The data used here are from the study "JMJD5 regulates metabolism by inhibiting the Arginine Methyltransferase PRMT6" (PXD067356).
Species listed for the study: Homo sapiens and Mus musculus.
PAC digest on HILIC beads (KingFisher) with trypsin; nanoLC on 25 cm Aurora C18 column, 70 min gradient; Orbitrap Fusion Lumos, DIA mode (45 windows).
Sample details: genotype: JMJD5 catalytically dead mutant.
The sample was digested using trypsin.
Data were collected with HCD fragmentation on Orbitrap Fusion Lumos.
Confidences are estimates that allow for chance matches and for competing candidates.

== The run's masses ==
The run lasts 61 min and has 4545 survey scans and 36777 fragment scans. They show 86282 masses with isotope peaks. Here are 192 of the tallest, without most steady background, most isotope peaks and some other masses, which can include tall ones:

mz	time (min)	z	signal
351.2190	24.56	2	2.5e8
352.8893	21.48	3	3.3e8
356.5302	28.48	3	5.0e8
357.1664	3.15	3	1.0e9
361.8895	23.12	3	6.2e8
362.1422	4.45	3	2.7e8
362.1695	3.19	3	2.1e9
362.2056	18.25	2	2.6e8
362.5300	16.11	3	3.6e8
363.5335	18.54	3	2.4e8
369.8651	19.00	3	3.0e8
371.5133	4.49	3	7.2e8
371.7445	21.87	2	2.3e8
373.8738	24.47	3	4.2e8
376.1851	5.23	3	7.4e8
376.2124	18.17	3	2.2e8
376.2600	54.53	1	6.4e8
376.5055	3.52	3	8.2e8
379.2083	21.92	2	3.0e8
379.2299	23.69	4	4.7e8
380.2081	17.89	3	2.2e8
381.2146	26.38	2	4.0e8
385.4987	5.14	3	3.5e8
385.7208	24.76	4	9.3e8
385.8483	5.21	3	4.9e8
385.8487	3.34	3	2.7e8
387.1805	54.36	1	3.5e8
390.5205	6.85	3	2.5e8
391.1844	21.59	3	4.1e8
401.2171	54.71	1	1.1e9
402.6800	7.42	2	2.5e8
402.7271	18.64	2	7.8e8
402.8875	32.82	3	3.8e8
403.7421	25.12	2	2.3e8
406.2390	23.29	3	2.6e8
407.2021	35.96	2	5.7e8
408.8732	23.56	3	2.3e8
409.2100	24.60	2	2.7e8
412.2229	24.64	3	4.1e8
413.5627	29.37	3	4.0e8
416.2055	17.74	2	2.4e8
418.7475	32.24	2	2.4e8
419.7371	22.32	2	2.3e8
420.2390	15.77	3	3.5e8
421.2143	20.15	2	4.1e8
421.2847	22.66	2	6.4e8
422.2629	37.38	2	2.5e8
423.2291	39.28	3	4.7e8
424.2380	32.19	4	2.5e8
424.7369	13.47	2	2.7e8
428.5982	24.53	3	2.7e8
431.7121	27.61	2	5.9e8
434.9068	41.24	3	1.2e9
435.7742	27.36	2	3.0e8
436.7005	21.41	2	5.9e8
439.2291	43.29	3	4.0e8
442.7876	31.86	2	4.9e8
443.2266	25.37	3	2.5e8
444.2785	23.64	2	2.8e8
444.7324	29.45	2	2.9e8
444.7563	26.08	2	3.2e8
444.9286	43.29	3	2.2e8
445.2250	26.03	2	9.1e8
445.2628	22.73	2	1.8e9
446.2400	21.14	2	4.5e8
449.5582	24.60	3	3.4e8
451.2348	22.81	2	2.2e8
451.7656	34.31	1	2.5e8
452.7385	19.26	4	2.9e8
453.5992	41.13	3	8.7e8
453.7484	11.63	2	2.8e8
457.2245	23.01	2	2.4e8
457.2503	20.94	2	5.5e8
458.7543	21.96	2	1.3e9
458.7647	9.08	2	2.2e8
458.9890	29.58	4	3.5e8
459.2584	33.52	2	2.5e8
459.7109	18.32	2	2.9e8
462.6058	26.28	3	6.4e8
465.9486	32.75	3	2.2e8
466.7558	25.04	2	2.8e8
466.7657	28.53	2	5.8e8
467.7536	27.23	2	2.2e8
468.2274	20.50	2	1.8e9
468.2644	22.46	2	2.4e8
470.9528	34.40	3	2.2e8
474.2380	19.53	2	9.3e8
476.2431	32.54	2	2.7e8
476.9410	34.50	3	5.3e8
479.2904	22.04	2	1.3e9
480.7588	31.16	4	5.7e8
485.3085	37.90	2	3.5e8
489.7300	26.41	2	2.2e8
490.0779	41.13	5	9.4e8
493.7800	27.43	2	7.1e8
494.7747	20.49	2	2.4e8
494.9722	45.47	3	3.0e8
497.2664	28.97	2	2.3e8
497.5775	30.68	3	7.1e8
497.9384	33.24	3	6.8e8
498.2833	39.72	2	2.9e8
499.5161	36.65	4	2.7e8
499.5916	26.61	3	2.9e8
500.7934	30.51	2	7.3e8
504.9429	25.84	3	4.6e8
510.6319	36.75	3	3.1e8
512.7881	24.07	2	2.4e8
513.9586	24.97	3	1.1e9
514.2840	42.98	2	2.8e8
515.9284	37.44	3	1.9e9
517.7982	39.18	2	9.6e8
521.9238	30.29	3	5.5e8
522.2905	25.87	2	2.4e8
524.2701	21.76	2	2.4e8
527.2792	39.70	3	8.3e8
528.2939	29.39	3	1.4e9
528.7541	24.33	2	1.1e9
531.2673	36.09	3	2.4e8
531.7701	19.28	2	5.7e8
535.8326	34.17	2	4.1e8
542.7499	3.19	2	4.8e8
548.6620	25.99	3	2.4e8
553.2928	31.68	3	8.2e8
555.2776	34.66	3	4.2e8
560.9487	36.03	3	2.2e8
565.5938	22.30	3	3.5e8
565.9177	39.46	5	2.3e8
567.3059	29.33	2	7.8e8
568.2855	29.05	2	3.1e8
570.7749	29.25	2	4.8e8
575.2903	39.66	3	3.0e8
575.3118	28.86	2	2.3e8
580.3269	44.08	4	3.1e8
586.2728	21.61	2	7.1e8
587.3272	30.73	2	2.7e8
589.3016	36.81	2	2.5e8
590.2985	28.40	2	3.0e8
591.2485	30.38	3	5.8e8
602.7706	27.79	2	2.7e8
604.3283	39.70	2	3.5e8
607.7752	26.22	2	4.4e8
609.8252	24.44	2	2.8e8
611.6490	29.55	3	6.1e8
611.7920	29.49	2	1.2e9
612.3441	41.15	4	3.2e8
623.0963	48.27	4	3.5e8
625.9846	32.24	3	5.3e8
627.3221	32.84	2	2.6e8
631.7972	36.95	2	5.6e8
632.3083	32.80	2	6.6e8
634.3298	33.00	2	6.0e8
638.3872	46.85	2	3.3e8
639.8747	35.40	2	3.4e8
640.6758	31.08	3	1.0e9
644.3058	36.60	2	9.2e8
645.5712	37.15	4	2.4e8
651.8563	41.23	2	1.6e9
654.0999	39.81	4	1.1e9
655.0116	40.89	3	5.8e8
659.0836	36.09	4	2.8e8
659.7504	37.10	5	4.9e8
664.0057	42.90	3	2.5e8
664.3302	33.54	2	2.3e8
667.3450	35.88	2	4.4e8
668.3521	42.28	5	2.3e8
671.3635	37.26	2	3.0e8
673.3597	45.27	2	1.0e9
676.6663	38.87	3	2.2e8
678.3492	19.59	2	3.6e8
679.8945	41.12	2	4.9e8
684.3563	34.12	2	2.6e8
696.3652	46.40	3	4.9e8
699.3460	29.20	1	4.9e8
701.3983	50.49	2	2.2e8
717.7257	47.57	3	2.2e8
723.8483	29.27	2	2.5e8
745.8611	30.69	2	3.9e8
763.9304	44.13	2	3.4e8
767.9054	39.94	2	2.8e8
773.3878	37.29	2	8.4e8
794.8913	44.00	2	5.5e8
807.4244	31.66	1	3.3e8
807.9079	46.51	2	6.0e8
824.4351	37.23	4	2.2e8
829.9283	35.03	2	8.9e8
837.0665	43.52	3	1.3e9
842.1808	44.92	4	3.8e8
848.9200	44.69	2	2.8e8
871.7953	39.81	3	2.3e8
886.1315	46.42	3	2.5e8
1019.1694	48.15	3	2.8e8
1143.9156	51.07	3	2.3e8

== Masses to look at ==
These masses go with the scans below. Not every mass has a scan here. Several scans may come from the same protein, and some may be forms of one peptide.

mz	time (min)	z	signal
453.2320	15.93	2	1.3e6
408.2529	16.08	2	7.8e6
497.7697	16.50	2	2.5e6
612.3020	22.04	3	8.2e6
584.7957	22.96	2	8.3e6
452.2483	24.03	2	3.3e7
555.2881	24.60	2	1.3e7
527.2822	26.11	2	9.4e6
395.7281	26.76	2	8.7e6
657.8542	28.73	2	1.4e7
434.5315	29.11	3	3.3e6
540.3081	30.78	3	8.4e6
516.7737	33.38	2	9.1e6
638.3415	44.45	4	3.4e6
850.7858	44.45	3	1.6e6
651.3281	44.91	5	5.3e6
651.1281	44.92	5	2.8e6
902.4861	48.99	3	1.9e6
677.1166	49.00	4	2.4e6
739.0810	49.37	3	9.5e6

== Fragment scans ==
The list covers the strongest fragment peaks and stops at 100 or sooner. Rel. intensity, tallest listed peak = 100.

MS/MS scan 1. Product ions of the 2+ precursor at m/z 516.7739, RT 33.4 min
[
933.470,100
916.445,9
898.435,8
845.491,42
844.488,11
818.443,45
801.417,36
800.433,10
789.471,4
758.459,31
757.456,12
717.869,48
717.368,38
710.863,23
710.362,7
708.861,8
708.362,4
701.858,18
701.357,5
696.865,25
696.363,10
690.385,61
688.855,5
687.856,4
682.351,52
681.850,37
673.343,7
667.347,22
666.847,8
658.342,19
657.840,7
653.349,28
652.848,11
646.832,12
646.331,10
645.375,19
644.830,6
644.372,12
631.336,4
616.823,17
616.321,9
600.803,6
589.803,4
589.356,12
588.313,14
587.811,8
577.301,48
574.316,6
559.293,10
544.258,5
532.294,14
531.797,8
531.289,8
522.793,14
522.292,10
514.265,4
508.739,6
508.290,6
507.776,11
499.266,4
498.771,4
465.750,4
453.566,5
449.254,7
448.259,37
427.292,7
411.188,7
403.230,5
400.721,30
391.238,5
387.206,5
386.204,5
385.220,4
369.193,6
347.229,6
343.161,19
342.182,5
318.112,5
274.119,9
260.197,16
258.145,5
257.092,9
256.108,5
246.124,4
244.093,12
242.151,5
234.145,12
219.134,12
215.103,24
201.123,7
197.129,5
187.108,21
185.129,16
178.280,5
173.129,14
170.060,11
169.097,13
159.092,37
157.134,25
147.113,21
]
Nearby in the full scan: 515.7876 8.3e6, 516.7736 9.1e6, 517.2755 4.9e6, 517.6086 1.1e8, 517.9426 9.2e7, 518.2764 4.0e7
Best candidate: VDQLEGMLK [near certain, 99%]
Fragment annotation: [(147.113, "y1+"), (187.108, "a2+"), (215.103, "b2+"), (260.197, "y2+"), (318.112, "internal EGM"), (343.161, "b3+"), (391.238, "y3+"), (400.721, "y7-H2O++"), (448.259, "y4+"), (559.293, "y5-H2O+"), (577.301, "y5+"), (690.385, "y6+"), (800.433, "y7-H2O+"), (801.417, "y7-NH3+"), (818.443, "y7+"), (916.445, "y8-NH3+"), (933.470, "y8+")]
Likely co-fragmented peptide: WSLLQQQK [z=2] - b2+ 274.119, b3+ 387.206, y3+ 403.230, y4+ 531.289, y5+ 644.372, y6+ 757.456, y7+ 844.488

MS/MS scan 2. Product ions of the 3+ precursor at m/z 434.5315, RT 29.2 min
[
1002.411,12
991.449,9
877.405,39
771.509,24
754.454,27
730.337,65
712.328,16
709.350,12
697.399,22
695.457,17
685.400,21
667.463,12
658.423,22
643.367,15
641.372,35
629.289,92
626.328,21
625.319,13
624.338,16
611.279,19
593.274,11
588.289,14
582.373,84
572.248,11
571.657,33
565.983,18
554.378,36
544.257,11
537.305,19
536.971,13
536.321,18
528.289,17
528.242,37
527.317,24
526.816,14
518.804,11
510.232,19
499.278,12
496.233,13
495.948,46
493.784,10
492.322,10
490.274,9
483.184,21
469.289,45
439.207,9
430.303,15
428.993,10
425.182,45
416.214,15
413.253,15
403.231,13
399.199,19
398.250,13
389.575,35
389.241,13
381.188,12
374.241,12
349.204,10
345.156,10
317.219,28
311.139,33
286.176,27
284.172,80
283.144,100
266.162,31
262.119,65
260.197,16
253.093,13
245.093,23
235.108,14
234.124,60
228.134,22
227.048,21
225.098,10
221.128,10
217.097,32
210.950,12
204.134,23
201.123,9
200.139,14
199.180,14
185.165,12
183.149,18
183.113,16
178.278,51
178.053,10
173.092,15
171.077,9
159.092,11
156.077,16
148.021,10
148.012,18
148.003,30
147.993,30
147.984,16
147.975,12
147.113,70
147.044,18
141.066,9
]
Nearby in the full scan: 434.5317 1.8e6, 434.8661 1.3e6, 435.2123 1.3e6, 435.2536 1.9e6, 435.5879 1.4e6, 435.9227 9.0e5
Best candidate: YFNFTTEDHK [near certain, 99%]
Fragment annotation: [(147.113, "y1+"), (266.162, "y2-H2O+"), (283.144, "a2+"), (284.172, "y2+"), (311.139, "b2+"), (381.188, "y3-H2O+"), (399.199, "y3+"), (425.182, "b3+"), (439.207, "y7++"), (483.184, "internal TEDH"), (496.233, "y8++"), (510.232, "y4-H2O+"), (528.242, "y4+"), (544.257, "a4+"), (572.248, "b4+"), (611.279, "y5-H2O+"), (629.289, "y5+"), (712.328, "y6-H2O+"), (730.337, "y6+"), (877.405, "y7+"), (991.449, "y8+")]

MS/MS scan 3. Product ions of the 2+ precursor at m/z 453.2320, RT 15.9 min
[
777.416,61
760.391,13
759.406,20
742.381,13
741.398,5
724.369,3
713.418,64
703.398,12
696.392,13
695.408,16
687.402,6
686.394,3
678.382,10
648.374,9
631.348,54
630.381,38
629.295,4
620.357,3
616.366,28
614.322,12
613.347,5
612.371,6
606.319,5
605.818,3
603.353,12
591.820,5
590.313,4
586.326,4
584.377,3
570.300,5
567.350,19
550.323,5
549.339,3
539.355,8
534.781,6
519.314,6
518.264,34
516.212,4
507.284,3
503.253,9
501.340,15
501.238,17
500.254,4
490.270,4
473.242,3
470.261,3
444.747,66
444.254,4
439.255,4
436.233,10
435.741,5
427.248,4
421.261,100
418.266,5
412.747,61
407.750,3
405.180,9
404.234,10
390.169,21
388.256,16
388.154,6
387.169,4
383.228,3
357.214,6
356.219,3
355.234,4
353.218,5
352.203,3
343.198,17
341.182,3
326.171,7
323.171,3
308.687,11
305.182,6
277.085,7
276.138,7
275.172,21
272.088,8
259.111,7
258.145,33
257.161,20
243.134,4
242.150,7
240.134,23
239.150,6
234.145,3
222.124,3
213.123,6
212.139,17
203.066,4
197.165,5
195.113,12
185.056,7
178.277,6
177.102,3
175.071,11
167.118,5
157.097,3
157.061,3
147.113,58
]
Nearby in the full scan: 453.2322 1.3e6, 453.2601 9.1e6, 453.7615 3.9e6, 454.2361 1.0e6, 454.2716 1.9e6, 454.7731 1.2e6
Best candidate: DSSPTLASK [very likely, 90%]
Fragment annotation: [(147.113, "y1+"), (175.071, "a2+"), (185.056, "b2-H2O+"), (203.066, "b2+"), (234.145, "y2+"), (272.088, "b3-H2O+"), (305.182, "y3+"), (308.687, "y6++"), (343.198, "y7-H2O++"), (352.203, "y7++"), (418.266, "y4+"), (519.314, "y5+"), (616.366, "y6+"), (703.398, "y7+")]
Likely co-fragmented peptide: KM(ox)ELLQK [z=2] - y2+ 275.172, b2+ 276.138, y3+ 388.256, b3+ 405.180, y4+ 501.340, b4+ 518.264, y5+ 630.381, b5+ 631.348, b6+ 759.406, y6+ 777.416

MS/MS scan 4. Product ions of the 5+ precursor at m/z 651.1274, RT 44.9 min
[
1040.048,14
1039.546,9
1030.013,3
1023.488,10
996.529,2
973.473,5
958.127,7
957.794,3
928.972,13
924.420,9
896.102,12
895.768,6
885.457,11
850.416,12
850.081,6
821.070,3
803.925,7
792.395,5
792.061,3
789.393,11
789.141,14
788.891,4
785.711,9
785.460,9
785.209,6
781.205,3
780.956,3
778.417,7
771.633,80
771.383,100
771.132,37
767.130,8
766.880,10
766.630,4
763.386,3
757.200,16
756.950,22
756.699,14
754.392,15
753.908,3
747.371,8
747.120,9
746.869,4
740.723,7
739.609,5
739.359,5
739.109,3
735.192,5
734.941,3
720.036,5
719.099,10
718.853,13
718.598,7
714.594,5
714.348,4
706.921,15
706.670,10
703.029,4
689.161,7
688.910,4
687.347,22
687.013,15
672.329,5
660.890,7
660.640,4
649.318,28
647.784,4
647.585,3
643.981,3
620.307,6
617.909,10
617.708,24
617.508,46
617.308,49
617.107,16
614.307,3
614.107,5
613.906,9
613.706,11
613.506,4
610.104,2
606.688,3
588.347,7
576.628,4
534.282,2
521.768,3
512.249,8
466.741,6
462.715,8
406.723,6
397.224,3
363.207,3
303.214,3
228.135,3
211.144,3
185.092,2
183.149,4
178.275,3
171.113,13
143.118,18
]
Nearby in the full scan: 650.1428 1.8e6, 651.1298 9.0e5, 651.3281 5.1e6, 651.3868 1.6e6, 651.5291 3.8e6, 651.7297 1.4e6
Best candidate: VAPLWHSSSEVISMADRTLETESHGLDRK [very likely, 90%]
Fragment annotation: [(143.118, "a2+"), (171.113, "b2+"), (303.214, "y2+"), (363.207, "y6++"), (406.723, "y7++"), (521.768, "y9++"), (576.628, "y15+++"), (588.347, "y5+"), (617.107, "y27^5"), (617.308, "y27^5 M+1"), (617.508, "y27^5 M+2"), (617.708, "y27^5 M+3"), (620.307, "y16+++"), (649.318, "y17+++"), (687.013, "y18+++"), (687.347, "y18+++ M+1"), (720.036, "y19+++"), (789.393, "b15-H2O++"), (792.061, "y21+++"), (792.395, "y21+++ M+1"), (821.070, "y22+++"), (850.081, "y23+++"), (850.416, "y23+++ M+1"), (895.768, "y24+++"), (896.102, "y24+++ M+1"), (957.794, "y25+++"), (958.127, "y25+++ M+1"), (973.473, "y17++"), (1030.013, "y18++")]

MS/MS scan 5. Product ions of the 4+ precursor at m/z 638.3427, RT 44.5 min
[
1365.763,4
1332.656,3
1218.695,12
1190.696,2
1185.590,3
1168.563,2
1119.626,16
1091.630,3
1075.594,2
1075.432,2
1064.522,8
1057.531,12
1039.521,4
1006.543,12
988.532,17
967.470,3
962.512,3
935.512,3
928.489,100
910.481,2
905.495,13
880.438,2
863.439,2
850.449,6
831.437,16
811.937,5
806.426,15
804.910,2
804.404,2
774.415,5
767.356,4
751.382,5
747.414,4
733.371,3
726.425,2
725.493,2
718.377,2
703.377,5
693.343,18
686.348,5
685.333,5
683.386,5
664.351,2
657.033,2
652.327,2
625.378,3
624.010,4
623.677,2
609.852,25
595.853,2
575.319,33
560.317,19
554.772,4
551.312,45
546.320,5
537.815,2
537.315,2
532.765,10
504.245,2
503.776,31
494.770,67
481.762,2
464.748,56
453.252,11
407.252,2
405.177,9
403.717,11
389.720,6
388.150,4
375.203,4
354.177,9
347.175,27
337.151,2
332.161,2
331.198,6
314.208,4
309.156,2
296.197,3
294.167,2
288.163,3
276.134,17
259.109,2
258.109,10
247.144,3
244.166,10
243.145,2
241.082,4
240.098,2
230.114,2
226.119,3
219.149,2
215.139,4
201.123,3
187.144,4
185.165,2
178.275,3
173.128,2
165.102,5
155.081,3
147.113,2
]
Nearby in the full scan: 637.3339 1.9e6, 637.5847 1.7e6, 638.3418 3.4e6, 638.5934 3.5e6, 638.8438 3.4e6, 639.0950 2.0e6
Best candidate: RHIGNDIVTIVFQEPGAQPFSPK [near certain, 99%]
Fragment annotation: [(147.113, "y1+"), (155.081, "internal PG"), (173.128, "internal VT-CO"), (187.144, "internal TI-CO"), (201.123, "internal VT"), (215.139, "internal TI"), (219.149, "internal VF-CO"), (226.119, "internal QP"), (230.114, "internal QE-CO"), (240.098, "internal QE-H2O"), (244.166, "y2+"), (247.144, "internal VF"), (258.109, "internal QE"), (276.134, "internal FQ"), (288.163, "y5++"), (294.167, "b2+"), (296.197, "internal IVT-H2O"), (314.208, "internal IVT"), (331.198, "y3+"), (332.161, "internal PFS"), (347.175, "b6++"), (354.177, "internal PGAQ"), (375.203, "internal VFQ"), (403.717, "b7++"), (405.177, "internal FQE"), (407.252, "b3+"), (453.252, "b8++"), (464.748, "y9++"), (494.770, "b9-H2O++"), (503.776, "b9++"), (504.245, "internal VFQE"), (551.312, "b10-H2O++"), (560.317, "b10++"), (575.319, "y5+"), (609.852, "b11++"), (683.386, "b12++"), (686.348, "y6-NH3+"), (693.343, "b6+"), (703.377, "y6+"), (747.414, "b13++"), (774.415, "y7+"), (806.426, "b7+"), (811.937, "b14++"), (831.437, "y8+"), (905.495, "b8+"), (910.481, "y9-H2O+"), (928.489, "y9+"), (1006.543, "b9+"), (1039.521, "y10-H2O+"), (1057.531, "y10+"), (1091.630, "a10+"), (1119.626, "b10+"), (1168.563, "y11-NH3+"), (1185.590, "y11+"), (1190.696, "a11+"), (1218.695, "b11+"), (1332.656, "y12+"), (1365.763, "b12+")]

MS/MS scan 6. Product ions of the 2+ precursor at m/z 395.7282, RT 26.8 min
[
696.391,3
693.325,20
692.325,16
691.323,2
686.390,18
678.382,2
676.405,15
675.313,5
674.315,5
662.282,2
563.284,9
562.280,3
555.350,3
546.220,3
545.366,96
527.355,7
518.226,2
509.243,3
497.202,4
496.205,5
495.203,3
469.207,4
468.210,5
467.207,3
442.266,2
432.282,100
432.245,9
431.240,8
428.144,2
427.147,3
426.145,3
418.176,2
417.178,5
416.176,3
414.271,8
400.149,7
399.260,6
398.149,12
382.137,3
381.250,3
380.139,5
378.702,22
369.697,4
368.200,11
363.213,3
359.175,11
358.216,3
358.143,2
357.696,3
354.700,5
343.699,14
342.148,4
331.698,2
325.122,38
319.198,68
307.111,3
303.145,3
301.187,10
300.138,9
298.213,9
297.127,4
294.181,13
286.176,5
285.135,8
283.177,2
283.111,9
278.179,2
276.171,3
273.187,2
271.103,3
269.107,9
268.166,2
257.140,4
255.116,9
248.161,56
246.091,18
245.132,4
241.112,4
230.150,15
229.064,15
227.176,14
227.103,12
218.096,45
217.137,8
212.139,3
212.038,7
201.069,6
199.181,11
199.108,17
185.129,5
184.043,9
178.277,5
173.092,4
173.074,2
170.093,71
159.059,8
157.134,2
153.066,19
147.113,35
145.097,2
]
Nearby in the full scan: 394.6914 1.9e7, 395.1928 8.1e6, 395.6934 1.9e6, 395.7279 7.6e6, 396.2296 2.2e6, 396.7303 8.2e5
Best candidate: NMLLATK [near certain, 99%]
Fragment annotation: [(145.097, "internal AT-CO"), (147.113, "y1+"), (157.134, "internal LA-CO"), (173.092, "internal AT"), (185.129, "internal LA"), (199.181, "internal LL-CO"), (217.137, "internal ML-CO"), (218.096, "a2+"), (227.176, "internal LL"), (229.064, "b2-NH3+"), (230.150, "y2-H2O+"), (245.132, "internal ML"), (246.091, "b2+"), (248.161, "y2+"), (268.166, "internal LAT-H2O"), (273.187, "y5++"), (286.176, "internal LAT"), (298.213, "internal LLA"), (301.187, "y3-H2O+"), (319.198, "y3+"), (342.148, "b3-NH3+"), (358.216, "internal MLL"), (359.175, "b3+"), (399.260, "internal LLAT"), (414.271, "y4-H2O+"), (432.282, "y4+"), (527.355, "y5-H2O+"), (545.366, "y5+"), (676.405, "y6+")]

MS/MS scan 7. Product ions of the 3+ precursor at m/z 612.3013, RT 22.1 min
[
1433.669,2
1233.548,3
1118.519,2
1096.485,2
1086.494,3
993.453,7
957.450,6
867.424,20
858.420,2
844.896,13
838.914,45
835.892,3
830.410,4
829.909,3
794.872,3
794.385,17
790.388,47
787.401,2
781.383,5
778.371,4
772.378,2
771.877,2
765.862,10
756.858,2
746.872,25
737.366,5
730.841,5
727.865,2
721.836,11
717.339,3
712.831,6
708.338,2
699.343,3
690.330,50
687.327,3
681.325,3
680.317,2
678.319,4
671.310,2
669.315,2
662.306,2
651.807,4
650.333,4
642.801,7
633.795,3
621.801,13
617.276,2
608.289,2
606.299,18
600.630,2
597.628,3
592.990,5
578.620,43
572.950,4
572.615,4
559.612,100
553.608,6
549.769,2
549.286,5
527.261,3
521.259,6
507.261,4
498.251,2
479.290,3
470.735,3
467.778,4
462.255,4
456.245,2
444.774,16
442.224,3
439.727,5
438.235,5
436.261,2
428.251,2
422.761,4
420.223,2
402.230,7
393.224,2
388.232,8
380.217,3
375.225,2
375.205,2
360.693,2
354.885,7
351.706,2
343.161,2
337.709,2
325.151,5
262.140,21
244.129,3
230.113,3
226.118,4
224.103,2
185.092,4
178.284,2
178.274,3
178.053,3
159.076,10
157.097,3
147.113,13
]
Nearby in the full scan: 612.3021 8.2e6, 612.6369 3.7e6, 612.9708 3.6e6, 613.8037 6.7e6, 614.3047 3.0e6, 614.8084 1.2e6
Best candidate: TGPSLHREYGSTSSIDK [near certain, 99%]
Fragment annotation: [(147.113, "y1+"), (157.097, "internal PS-CO"), (159.076, "b2+"), (185.092, "internal PS"), (244.129, "y2-H2O+"), (262.140, "y2+"), (325.151, "b4-H2O+"), (343.161, "b4+"), (375.205, "b7++"), (375.225, "y3+"), (428.251, "a5+"), (438.235, "b5-H2O+"), (439.727, "b8++"), (456.245, "b5+"), (462.255, "y4+"), (521.259, "b9++"), (527.261, "y14+++"), (549.286, "y5+"), (549.769, "b10++"), (559.612, "y15+++"), (578.620, "y16+++"), (606.299, "precursor-H2O+++"), (621.801, "y11++"), (650.333, "y6+"), (678.319, "b13-H2O++"), (681.325, "y12-H2O++"), (687.327, "b13++"), (690.330, "y12++"), (721.836, "b14-H2O++"), (730.841, "b14++"), (737.366, "y7+"), (746.872, "y13++"), (778.371, "b15-H2O++"), (781.383, "y14-H2O++"), (790.388, "y14++"), (794.385, "y8+"), (829.909, "y15-H2O++"), (830.410, "y15-H2O++ M+1"), (835.892, "b16-H2O++"), (838.914, "y15++"), (844.896, "b16++"), (858.420, "y16-H2O++"), (867.424, "y16++"), (957.450, "y9+"), (1086.494, "y10+")]

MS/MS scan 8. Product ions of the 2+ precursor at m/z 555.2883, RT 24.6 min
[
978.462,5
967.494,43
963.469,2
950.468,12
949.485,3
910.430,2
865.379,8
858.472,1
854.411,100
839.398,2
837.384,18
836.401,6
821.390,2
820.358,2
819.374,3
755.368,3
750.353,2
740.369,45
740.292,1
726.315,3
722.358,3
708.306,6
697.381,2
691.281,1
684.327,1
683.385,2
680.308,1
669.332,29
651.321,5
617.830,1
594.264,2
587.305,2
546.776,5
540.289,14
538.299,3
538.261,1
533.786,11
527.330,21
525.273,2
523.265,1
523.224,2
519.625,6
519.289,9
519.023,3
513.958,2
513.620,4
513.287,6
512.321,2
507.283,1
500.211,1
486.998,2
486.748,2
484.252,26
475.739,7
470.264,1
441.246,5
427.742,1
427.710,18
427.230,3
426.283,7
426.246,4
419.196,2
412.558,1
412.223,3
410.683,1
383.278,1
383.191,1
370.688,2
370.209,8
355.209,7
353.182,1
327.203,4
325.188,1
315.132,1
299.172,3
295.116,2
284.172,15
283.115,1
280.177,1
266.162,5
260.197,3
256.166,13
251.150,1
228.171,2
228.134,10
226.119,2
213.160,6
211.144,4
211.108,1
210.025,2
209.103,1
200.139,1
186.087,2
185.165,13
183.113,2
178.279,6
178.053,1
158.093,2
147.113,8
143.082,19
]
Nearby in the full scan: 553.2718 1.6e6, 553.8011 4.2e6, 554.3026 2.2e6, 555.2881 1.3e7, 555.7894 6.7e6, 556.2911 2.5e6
Best candidate: (carb)-VINAENAAHK [likely, 70%]
Fragment annotation: [(143.082, "b1+"), (147.113, "y1+"), (158.093, "internal NA-CO"), (186.087, "internal NA"), (200.139, "internal IN-CO"), (209.103, "internal AH"), (228.134, "internal IN"), (228.171, "a2+"), (256.166, "b2+"), (266.162, "y2-H2O+"), (284.172, "y2+"), (299.172, "internal INA"), (315.132, "internal NAE"), (353.182, "b3-NH3+"), (355.209, "y3+"), (370.209, "b3+"), (370.688, "y7++"), (419.196, "y8-NH3++"), (426.246, "y4+"), (427.710, "y8++"), (441.246, "b4+"), (475.739, "y9-NH3++"), (484.252, "y9++"), (523.265, "y5-NH3+"), (540.289, "y5+"), (546.776, "precursor-NH3++"), (651.321, "y6-H2O+"), (669.332, "y6+"), (684.327, "b6+"), (722.358, "y7-H2O+"), (740.369, "y7+"), (755.368, "b7+"), (836.401, "y8-H2O+"), (837.384, "y8-NH3+"), (854.411, "y8+"), (949.485, "y9-H2O+"), (950.468, "y9-NH3+"), (963.469, "b9+"), (967.494, "y9+")]

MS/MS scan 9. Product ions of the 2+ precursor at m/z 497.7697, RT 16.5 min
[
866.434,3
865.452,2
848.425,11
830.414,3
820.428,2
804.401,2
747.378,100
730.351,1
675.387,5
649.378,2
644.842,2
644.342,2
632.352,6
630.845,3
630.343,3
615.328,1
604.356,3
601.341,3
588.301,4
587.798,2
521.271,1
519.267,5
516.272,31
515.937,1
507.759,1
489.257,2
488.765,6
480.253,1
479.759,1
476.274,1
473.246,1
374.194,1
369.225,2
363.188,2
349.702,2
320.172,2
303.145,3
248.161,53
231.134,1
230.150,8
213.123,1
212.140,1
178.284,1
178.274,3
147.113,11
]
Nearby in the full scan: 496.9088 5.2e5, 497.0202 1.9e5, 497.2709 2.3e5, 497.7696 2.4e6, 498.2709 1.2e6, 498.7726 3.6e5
Best candidate: YRAQLDTK [near certain, 99%]
Fragment annotation: [(147.113, "y1+"), (230.150, "y2-H2O+"), (231.134, "y2-NH3+"), (248.161, "y2+"), (303.145, "b2-NH3+"), (320.172, "b2+"), (363.188, "y3+"), (374.194, "b6++"), (476.274, "y4+"), (488.765, "precursor-H2O++"), (489.257, "precursor-NH3++"), (519.267, "b4+"), (604.356, "a5+"), (615.328, "b5-NH3+"), (632.352, "b5+"), (730.351, "b6-NH3+"), (747.378, "b6+"), (820.428, "a7+"), (830.414, "b7-H2O+"), (848.425, "b7+")]

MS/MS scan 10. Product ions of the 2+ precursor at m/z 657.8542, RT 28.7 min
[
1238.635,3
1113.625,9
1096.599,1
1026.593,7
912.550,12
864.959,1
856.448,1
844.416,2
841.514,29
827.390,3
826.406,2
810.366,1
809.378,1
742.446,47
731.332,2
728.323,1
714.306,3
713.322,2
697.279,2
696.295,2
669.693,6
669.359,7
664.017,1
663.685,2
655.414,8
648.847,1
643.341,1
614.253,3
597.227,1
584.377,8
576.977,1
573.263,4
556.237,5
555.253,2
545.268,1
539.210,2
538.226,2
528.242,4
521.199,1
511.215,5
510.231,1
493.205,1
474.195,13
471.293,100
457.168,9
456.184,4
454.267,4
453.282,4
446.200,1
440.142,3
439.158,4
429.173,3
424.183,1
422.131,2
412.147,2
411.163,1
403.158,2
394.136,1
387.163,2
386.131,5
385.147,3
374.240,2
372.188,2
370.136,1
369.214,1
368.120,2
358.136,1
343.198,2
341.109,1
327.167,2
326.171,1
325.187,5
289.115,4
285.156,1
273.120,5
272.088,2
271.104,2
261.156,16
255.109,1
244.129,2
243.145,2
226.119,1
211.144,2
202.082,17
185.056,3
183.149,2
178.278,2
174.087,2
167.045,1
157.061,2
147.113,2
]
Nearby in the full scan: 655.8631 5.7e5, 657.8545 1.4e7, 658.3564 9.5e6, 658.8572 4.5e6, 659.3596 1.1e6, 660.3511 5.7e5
Best candidate: SNSNAVSAIPINK [near certain, 99%]
Fragment annotation: [(147.113, "y1+"), (174.087, "a2+"), (183.149, "internal IP-CO"), (185.056, "b2-NH3+"), (202.082, "b2+"), (211.144, "internal IP"), (243.145, "y2-H2O+"), (244.129, "y2-NH3+"), (255.109, "internal SNA-H2O"), (261.156, "y2+"), (271.104, "b3-H2O+"), (272.088, "b3-NH3+"), (273.120, "internal SNA"), (285.156, "internal NAV"), (289.115, "b3+"), (325.187, "internal PIN"), (369.214, "internal SAIP"), (372.188, "internal SNAV"), (374.240, "y3+"), (385.147, "b4-H2O+"), (386.131, "b4-NH3+"), (387.163, "internal NSNA"), (403.158, "b4+"), (446.200, "a5+"), (453.282, "y4-H2O+"), (454.267, "y4-NH3+"), (456.184, "b5-H2O+"), (457.168, "b5-NH3+"), (471.293, "y4+"), (474.195, "b5+"), (545.268, "a6+"), (555.253, "b6-H2O+"), (556.237, "b6-NH3+"), (573.263, "b6+"), (584.377, "y5+"), (648.847, "precursor-H2O++"), (655.414, "y6+"), (713.322, "b8-H2O+"), (714.306, "b8-NH3+"), (731.332, "b8+"), (742.446, "y7+"), (826.406, "b9-H2O+"), (827.390, "b9-NH3+"), (841.514, "y8+"), (844.416, "b9+"), (912.550, "y9+"), (1026.593, "y10+"), (1096.599, "y11-NH3+"), (1113.625, "y11+")]

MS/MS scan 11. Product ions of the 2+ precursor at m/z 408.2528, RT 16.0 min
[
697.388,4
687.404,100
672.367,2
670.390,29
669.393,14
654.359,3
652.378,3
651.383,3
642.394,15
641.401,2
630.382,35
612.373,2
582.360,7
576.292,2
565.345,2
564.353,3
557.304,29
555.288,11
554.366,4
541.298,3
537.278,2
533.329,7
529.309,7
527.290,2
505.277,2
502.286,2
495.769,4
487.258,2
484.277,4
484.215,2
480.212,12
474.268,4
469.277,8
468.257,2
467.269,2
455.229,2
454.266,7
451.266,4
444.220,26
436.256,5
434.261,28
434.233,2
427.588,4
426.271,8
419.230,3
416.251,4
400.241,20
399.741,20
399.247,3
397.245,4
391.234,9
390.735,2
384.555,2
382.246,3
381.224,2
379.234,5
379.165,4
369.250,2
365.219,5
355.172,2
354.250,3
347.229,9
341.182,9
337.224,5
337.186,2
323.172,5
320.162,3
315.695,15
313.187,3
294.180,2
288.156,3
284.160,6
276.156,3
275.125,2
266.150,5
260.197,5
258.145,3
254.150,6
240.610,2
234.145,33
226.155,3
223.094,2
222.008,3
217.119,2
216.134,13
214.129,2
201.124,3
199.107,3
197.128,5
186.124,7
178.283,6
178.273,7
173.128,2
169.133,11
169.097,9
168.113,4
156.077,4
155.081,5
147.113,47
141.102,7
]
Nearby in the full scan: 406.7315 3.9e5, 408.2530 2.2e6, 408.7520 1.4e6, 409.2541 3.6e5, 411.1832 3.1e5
Best candidate: KGPVSLSK [near certain, 99%]
Fragment annotation: [(147.113, "y1+"), (155.081, "internal GP"), (168.113, "b2-H2O+"), (169.097, "b2-NH3+"), (169.133, "internal PV-CO"), (173.128, "internal SL-CO"), (186.124, "b2+"), (197.128, "internal PV"), (201.124, "internal SL"), (216.134, "y2-H2O+"), (217.119, "y2-NH3+"), (234.145, "y2+"), (254.150, "internal GPV"), (266.150, "b3-NH3+"), (284.160, "internal PVS"), (288.156, "internal SLS"), (315.695, "y6++"), (341.182, "internal GPVS"), (347.229, "y3+"), (354.250, "a4+"), (365.219, "b4-NH3+"), (382.246, "b4+"), (397.245, "internal PVSL"), (399.247, "precursor-H2O++"), (399.741, "precursor-NH3++"), (400.241, "precursor-NH3++ M+1"), (416.251, "y4-H2O+"), (434.261, "y4+"), (451.266, "b5-H2O+"), (469.277, "b5+"), (484.277, "internal PVSLS"), (533.329, "y5+"), (554.366, "a6+"), (564.353, "b6-H2O+"), (582.360, "b6+"), (612.373, "y6-H2O+"), (630.382, "y6+"), (641.401, "a7+"), (651.383, "b7-H2O+"), (669.393, "b7+"), (687.404, "y7+")]

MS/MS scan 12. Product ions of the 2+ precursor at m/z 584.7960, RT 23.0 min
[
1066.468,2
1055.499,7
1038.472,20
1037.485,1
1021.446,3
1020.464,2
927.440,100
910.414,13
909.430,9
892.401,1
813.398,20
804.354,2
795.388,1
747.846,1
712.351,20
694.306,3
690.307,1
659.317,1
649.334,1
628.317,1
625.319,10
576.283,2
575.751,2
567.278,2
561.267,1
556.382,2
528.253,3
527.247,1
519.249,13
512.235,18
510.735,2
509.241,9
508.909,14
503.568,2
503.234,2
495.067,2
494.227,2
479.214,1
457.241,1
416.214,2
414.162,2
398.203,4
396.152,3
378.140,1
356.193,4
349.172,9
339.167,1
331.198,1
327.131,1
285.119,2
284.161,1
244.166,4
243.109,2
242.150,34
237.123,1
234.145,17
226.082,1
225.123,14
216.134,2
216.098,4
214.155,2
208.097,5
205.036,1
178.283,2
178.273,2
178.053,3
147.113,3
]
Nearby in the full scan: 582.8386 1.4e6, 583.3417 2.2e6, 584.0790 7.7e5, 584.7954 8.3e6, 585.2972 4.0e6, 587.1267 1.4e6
Best candidate: LQNTSLYDSK [near certain, 99%]
Fragment annotation: [(147.113, "y1+"), (214.155, "a2+"), (216.098, "internal NT"), (216.134, "y2-H2O+"), (225.123, "b2-NH3+"), (234.145, "y2+"), (242.150, "b2+"), (243.109, "internal QN"), (339.167, "b3-NH3+"), (349.172, "y3+"), (356.193, "b3+"), (416.214, "internal NTSL"), (457.241, "b4+"), (479.214, "internal SLYD"), (494.227, "y4-H2O+"), (512.235, "y4+"), (519.249, "y9-H2O++"), (527.247, "b5-NH3+"), (528.253, "y9++"), (576.283, "precursor-NH3++"), (625.319, "y5+"), (712.351, "y6+"), (795.388, "y7-H2O+"), (813.398, "y7+"), (909.430, "y8-H2O+"), (910.414, "y8-NH3+"), (927.440, "y8+"), (1037.485, "y9-H2O+"), (1038.472, "y9-NH3+"), (1055.499, "y9+")]

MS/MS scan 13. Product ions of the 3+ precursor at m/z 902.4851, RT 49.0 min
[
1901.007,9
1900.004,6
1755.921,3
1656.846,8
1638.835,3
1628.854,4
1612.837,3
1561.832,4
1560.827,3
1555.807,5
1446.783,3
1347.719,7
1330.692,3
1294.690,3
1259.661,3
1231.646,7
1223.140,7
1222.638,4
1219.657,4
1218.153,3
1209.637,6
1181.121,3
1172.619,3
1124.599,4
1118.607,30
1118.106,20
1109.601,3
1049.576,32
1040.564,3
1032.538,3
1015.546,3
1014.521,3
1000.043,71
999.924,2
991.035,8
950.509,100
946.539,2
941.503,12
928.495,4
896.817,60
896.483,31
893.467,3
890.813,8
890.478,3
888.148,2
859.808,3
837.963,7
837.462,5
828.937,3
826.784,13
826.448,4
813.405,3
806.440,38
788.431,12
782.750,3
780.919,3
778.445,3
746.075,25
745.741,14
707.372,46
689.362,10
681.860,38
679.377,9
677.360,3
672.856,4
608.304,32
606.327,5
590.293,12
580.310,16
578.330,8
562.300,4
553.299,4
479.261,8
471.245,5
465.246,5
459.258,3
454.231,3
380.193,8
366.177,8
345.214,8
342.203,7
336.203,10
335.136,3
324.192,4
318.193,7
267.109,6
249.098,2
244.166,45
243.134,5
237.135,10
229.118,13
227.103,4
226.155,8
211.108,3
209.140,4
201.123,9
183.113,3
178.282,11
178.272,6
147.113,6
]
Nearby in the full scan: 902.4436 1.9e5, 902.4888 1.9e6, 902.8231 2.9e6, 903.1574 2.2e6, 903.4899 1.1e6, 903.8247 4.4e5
Best candidate: EVLEHVVPELNVQC(cam)LRLAFNTPK [near certain, 99%]
Fragment annotation: [(147.113, "y1+"), (201.123, "a2+"), (209.140, "internal HV-CO"), (211.108, "b2-H2O+"), (226.155, "y2-H2O+"), (227.103, "internal PE"), (229.118, "b2+"), (237.135, "internal HV"), (243.134, "internal LE"), (244.166, "y2+"), (249.098, "internal EH-H2O"), (267.109, "internal EH"), (324.192, "b3-H2O+"), (336.203, "internal HVV"), (342.203, "b3+"), (345.214, "y3+"), (366.177, "internal EHV"), (380.193, "internal LEH"), (454.231, "internal PELN"), (459.258, "y4+"), (465.246, "internal EHVV"), (471.245, "b4+"), (479.261, "internal VLEH"), (553.299, "internal PELNV"), (580.310, "a5+"), (590.293, "b5-H2O+"), (606.327, "y5+"), (608.304, "b5+"), (677.360, "y6+"), (679.377, "a6+"), (689.362, "b6-H2O+"), (707.372, "b6+"), (778.445, "a7+"), (780.919, "y13++"), (788.431, "b7-H2O+"), (806.440, "b7+"), (826.448, "y21+++"), (837.462, "y14++"), (837.963, "y14++ M+1"), (893.467, "y15-NH3++"), (896.483, "precursor-H2O+++"), (896.817, "precursor-NH3+++"), (941.503, "y16-H2O++"), (946.539, "y8+"), (950.509, "y16++"), (991.035, "y17-H2O++"), (1000.043, "y17++"), (1014.521, "b9-H2O+"), (1032.538, "b9+"), (1040.564, "y18-H2O++"), (1049.576, "y18++"), (1109.601, "y19-NH3++"), (1118.106, "y19++"), (1118.607, "y19++ M+1"), (1172.619, "b20-NH3++"), (1181.121, "b20++"), (1219.657, "y10+"), (1222.638, "b21-H2O++"), (1223.140, "b21-NH3++"), (1231.646, "b21++"), (1259.661, "b11+"), (1330.692, "y11-NH3+"), (1347.719, "y11+"), (1446.783, "y12+"), (1560.827, "y13+"), (1561.832, "y13+ M+1"), (1900.004, "y16+"), (1901.007, "y16+ M+1")]

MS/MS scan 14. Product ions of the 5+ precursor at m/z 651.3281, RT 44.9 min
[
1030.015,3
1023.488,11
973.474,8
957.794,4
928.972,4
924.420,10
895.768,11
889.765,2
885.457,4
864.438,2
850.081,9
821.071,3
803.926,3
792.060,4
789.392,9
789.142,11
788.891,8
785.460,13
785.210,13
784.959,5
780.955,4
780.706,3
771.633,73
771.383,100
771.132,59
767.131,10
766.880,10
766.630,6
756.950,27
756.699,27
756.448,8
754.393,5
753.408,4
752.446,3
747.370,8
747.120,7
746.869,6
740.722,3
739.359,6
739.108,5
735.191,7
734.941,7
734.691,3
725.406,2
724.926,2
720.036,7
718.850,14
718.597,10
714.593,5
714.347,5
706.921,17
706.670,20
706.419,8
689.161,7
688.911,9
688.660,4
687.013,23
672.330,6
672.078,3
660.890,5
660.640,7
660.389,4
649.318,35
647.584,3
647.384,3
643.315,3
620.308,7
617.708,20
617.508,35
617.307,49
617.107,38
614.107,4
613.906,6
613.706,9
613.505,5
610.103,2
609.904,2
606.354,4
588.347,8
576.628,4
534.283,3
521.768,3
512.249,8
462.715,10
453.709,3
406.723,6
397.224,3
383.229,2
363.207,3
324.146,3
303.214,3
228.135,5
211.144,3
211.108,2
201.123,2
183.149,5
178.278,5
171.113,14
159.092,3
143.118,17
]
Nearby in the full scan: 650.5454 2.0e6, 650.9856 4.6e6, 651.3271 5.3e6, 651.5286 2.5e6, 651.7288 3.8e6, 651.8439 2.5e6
Best candidate: VAPLWHSSSEVISMADRTLETESHGLDRK picked at isotope +1 [near certain, 99%]
Fragment annotation: [(143.118, "a2+"), (159.092, "W immonium"), (171.113, "b2+"), (303.214, "y2+"), (363.207, "y6++"), (406.723, "y7++"), (521.768, "y9++"), (576.628, "y15+++"), (588.347, "y5+"), (617.107, "y27^5"), (617.307, "y27^5 M+1"), (617.508, "y27^5 M+2"), (617.708, "y27^5 M+3"), (620.308, "y16+++"), (649.318, "y17+++"), (687.013, "y18+++"), (720.036, "y19+++"), (725.406, "y6+"), (789.392, "b15-H2O++"), (792.060, "y21+++"), (821.071, "y22+++"), (850.081, "y23+++"), (864.438, "y15++"), (895.768, "y24+++"), (957.794, "y25+++"), (973.474, "y17++"), (1030.015, "y18++")]

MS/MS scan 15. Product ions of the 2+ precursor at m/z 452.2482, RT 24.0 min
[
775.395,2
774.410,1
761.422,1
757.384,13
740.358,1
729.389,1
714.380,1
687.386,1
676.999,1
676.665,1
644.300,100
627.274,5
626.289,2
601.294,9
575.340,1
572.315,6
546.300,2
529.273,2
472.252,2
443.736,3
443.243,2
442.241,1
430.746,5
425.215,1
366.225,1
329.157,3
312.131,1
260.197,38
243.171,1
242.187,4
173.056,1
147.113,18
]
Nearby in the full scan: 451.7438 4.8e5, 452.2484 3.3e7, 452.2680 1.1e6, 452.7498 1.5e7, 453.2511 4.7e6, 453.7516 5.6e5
Best candidate: KERDDLK [near certain, 99%]
Fragment annotation: [(147.113, "y1+"), (242.187, "y2-H2O+"), (243.171, "y2-NH3+"), (260.197, "y2+"), (443.243, "precursor-H2O++"), (443.736, "precursor-NH3++"), (529.273, "b4+"), (626.289, "b5-H2O+"), (627.274, "b5-NH3+"), (644.300, "b5+"), (729.389, "a6+"), (740.358, "b6-NH3+"), (757.384, "b6+"), (775.395, "y6+")]

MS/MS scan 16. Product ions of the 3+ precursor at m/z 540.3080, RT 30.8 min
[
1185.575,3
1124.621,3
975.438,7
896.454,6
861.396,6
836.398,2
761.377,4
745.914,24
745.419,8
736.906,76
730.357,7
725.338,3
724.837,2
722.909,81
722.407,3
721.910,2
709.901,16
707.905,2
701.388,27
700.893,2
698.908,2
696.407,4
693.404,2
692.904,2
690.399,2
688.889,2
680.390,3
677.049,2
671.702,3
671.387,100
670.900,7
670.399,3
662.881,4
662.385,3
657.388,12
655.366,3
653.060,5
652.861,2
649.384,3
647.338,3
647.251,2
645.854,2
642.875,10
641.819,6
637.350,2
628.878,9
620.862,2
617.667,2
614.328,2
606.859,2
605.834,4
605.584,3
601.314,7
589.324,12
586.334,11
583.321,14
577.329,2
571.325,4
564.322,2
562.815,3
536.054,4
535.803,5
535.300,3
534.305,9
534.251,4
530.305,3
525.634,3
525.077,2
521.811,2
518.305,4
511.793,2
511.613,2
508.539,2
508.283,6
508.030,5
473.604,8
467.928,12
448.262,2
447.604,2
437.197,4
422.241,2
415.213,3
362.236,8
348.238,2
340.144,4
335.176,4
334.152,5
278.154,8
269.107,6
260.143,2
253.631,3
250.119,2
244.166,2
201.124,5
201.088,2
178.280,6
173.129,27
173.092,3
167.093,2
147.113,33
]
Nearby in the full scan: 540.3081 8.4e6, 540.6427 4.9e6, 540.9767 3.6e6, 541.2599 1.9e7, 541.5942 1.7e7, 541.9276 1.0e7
Best candidate: SLPLRRPSYTLGMK [near certain, 99%]
Fragment annotation: [(147.113, "y1+"), (173.129, "a2+"), (201.124, "b2+"), (260.143, "y2-H2O+"), (278.154, "y2+"), (335.176, "y3+"), (362.236, "b6++"), (448.262, "y4+"), (473.604, "y12+++"), (534.305, "precursor-H2O+++"), (577.329, "b10-H2O++"), (586.334, "b10++"), (642.875, "b11++"), (652.861, "y11-NH3++"), (662.385, "b12-H2O++"), (671.387, "b12++"), (700.893, "y12-H2O++"), (701.388, "y12-NH3++"), (709.901, "y12++"), (736.906, "b13++"), (896.454, "y8+")]

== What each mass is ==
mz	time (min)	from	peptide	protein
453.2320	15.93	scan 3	DSSPTLASK	SIPA1L1
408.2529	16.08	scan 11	KGPVSLSK	TFAP2A
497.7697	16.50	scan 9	YRAQLDTK	SIPA1L1 (or a close relative)
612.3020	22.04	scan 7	TGPSLHREYGSTSSIDK	SIPA1L1
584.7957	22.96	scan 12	LQNTSLYDSK	POT1
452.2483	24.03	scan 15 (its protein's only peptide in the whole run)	KERDDLK	FILIP1L (or a close relative) (rests on one peptide)
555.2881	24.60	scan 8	(carb)-VINAENAAHK (uncertain)	SIPA1L1 (or a close relative), if the peptide is right
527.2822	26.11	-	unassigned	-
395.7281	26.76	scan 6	NMLLATK	TFAP2A (or a close relative)
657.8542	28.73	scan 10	SNSNAVSAIPINK	TFAP2A
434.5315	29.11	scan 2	YFNFTTEDHK	POT1
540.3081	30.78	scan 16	SLPLRRPSYTLGMK	SIPA1L1
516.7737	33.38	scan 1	VDQLEGMLK	SIPA1L1
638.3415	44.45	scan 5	RHIGNDIVTIVFQEPGAQPFSPK	SIPA1L1
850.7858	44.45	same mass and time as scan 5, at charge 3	RHIGNDIVTIVFQEPGAQPFSPK	SIPA1L1
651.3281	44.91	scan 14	VAPLWHSSSEVISMADRTLETESHGLDRK picked at isotope +1	SIPA1L1
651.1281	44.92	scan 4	VAPLWHSSSEVISMADRTLETESHGLDRK	SIPA1L1
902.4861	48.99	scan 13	EVLEHVVPELNVQC(cam)LRLAFNTPK	SIPA1L1
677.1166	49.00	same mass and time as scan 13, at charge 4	EVLEHVVPELNVQC(cam)LRLAFNTPK	SIPA1L1
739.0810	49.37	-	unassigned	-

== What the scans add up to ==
- Scans 1, 3, 4, 5, 7, 9, 13, 14 and 16: 8 peptides of Signal-induced proliferation-associated 1-like protein 1 (SIPA1L1, O43166). These scans cover residues 198-214, 572-594, 657-664, 704-726, 1359-1387, 1625-1638 and 1732-1749 of its 1804 residues. 1 of the peptides could also come from a close relative. Scan 8 may belong here too.
- Scans 2 and 12: 2 peptides of Protection of telomeres protein 1 (POT1, Q9NUX5). These scans cover residues 122-131 and 413-422 of its 634 residues.
- Scans 6, 10 and 11: 3 peptides of Transcription factor AP-2-alpha (TFAP2A, P05549). These scans cover residues 177-197 and 336-342 of its 437 residues. 1 of the peptides could also come from a close relative.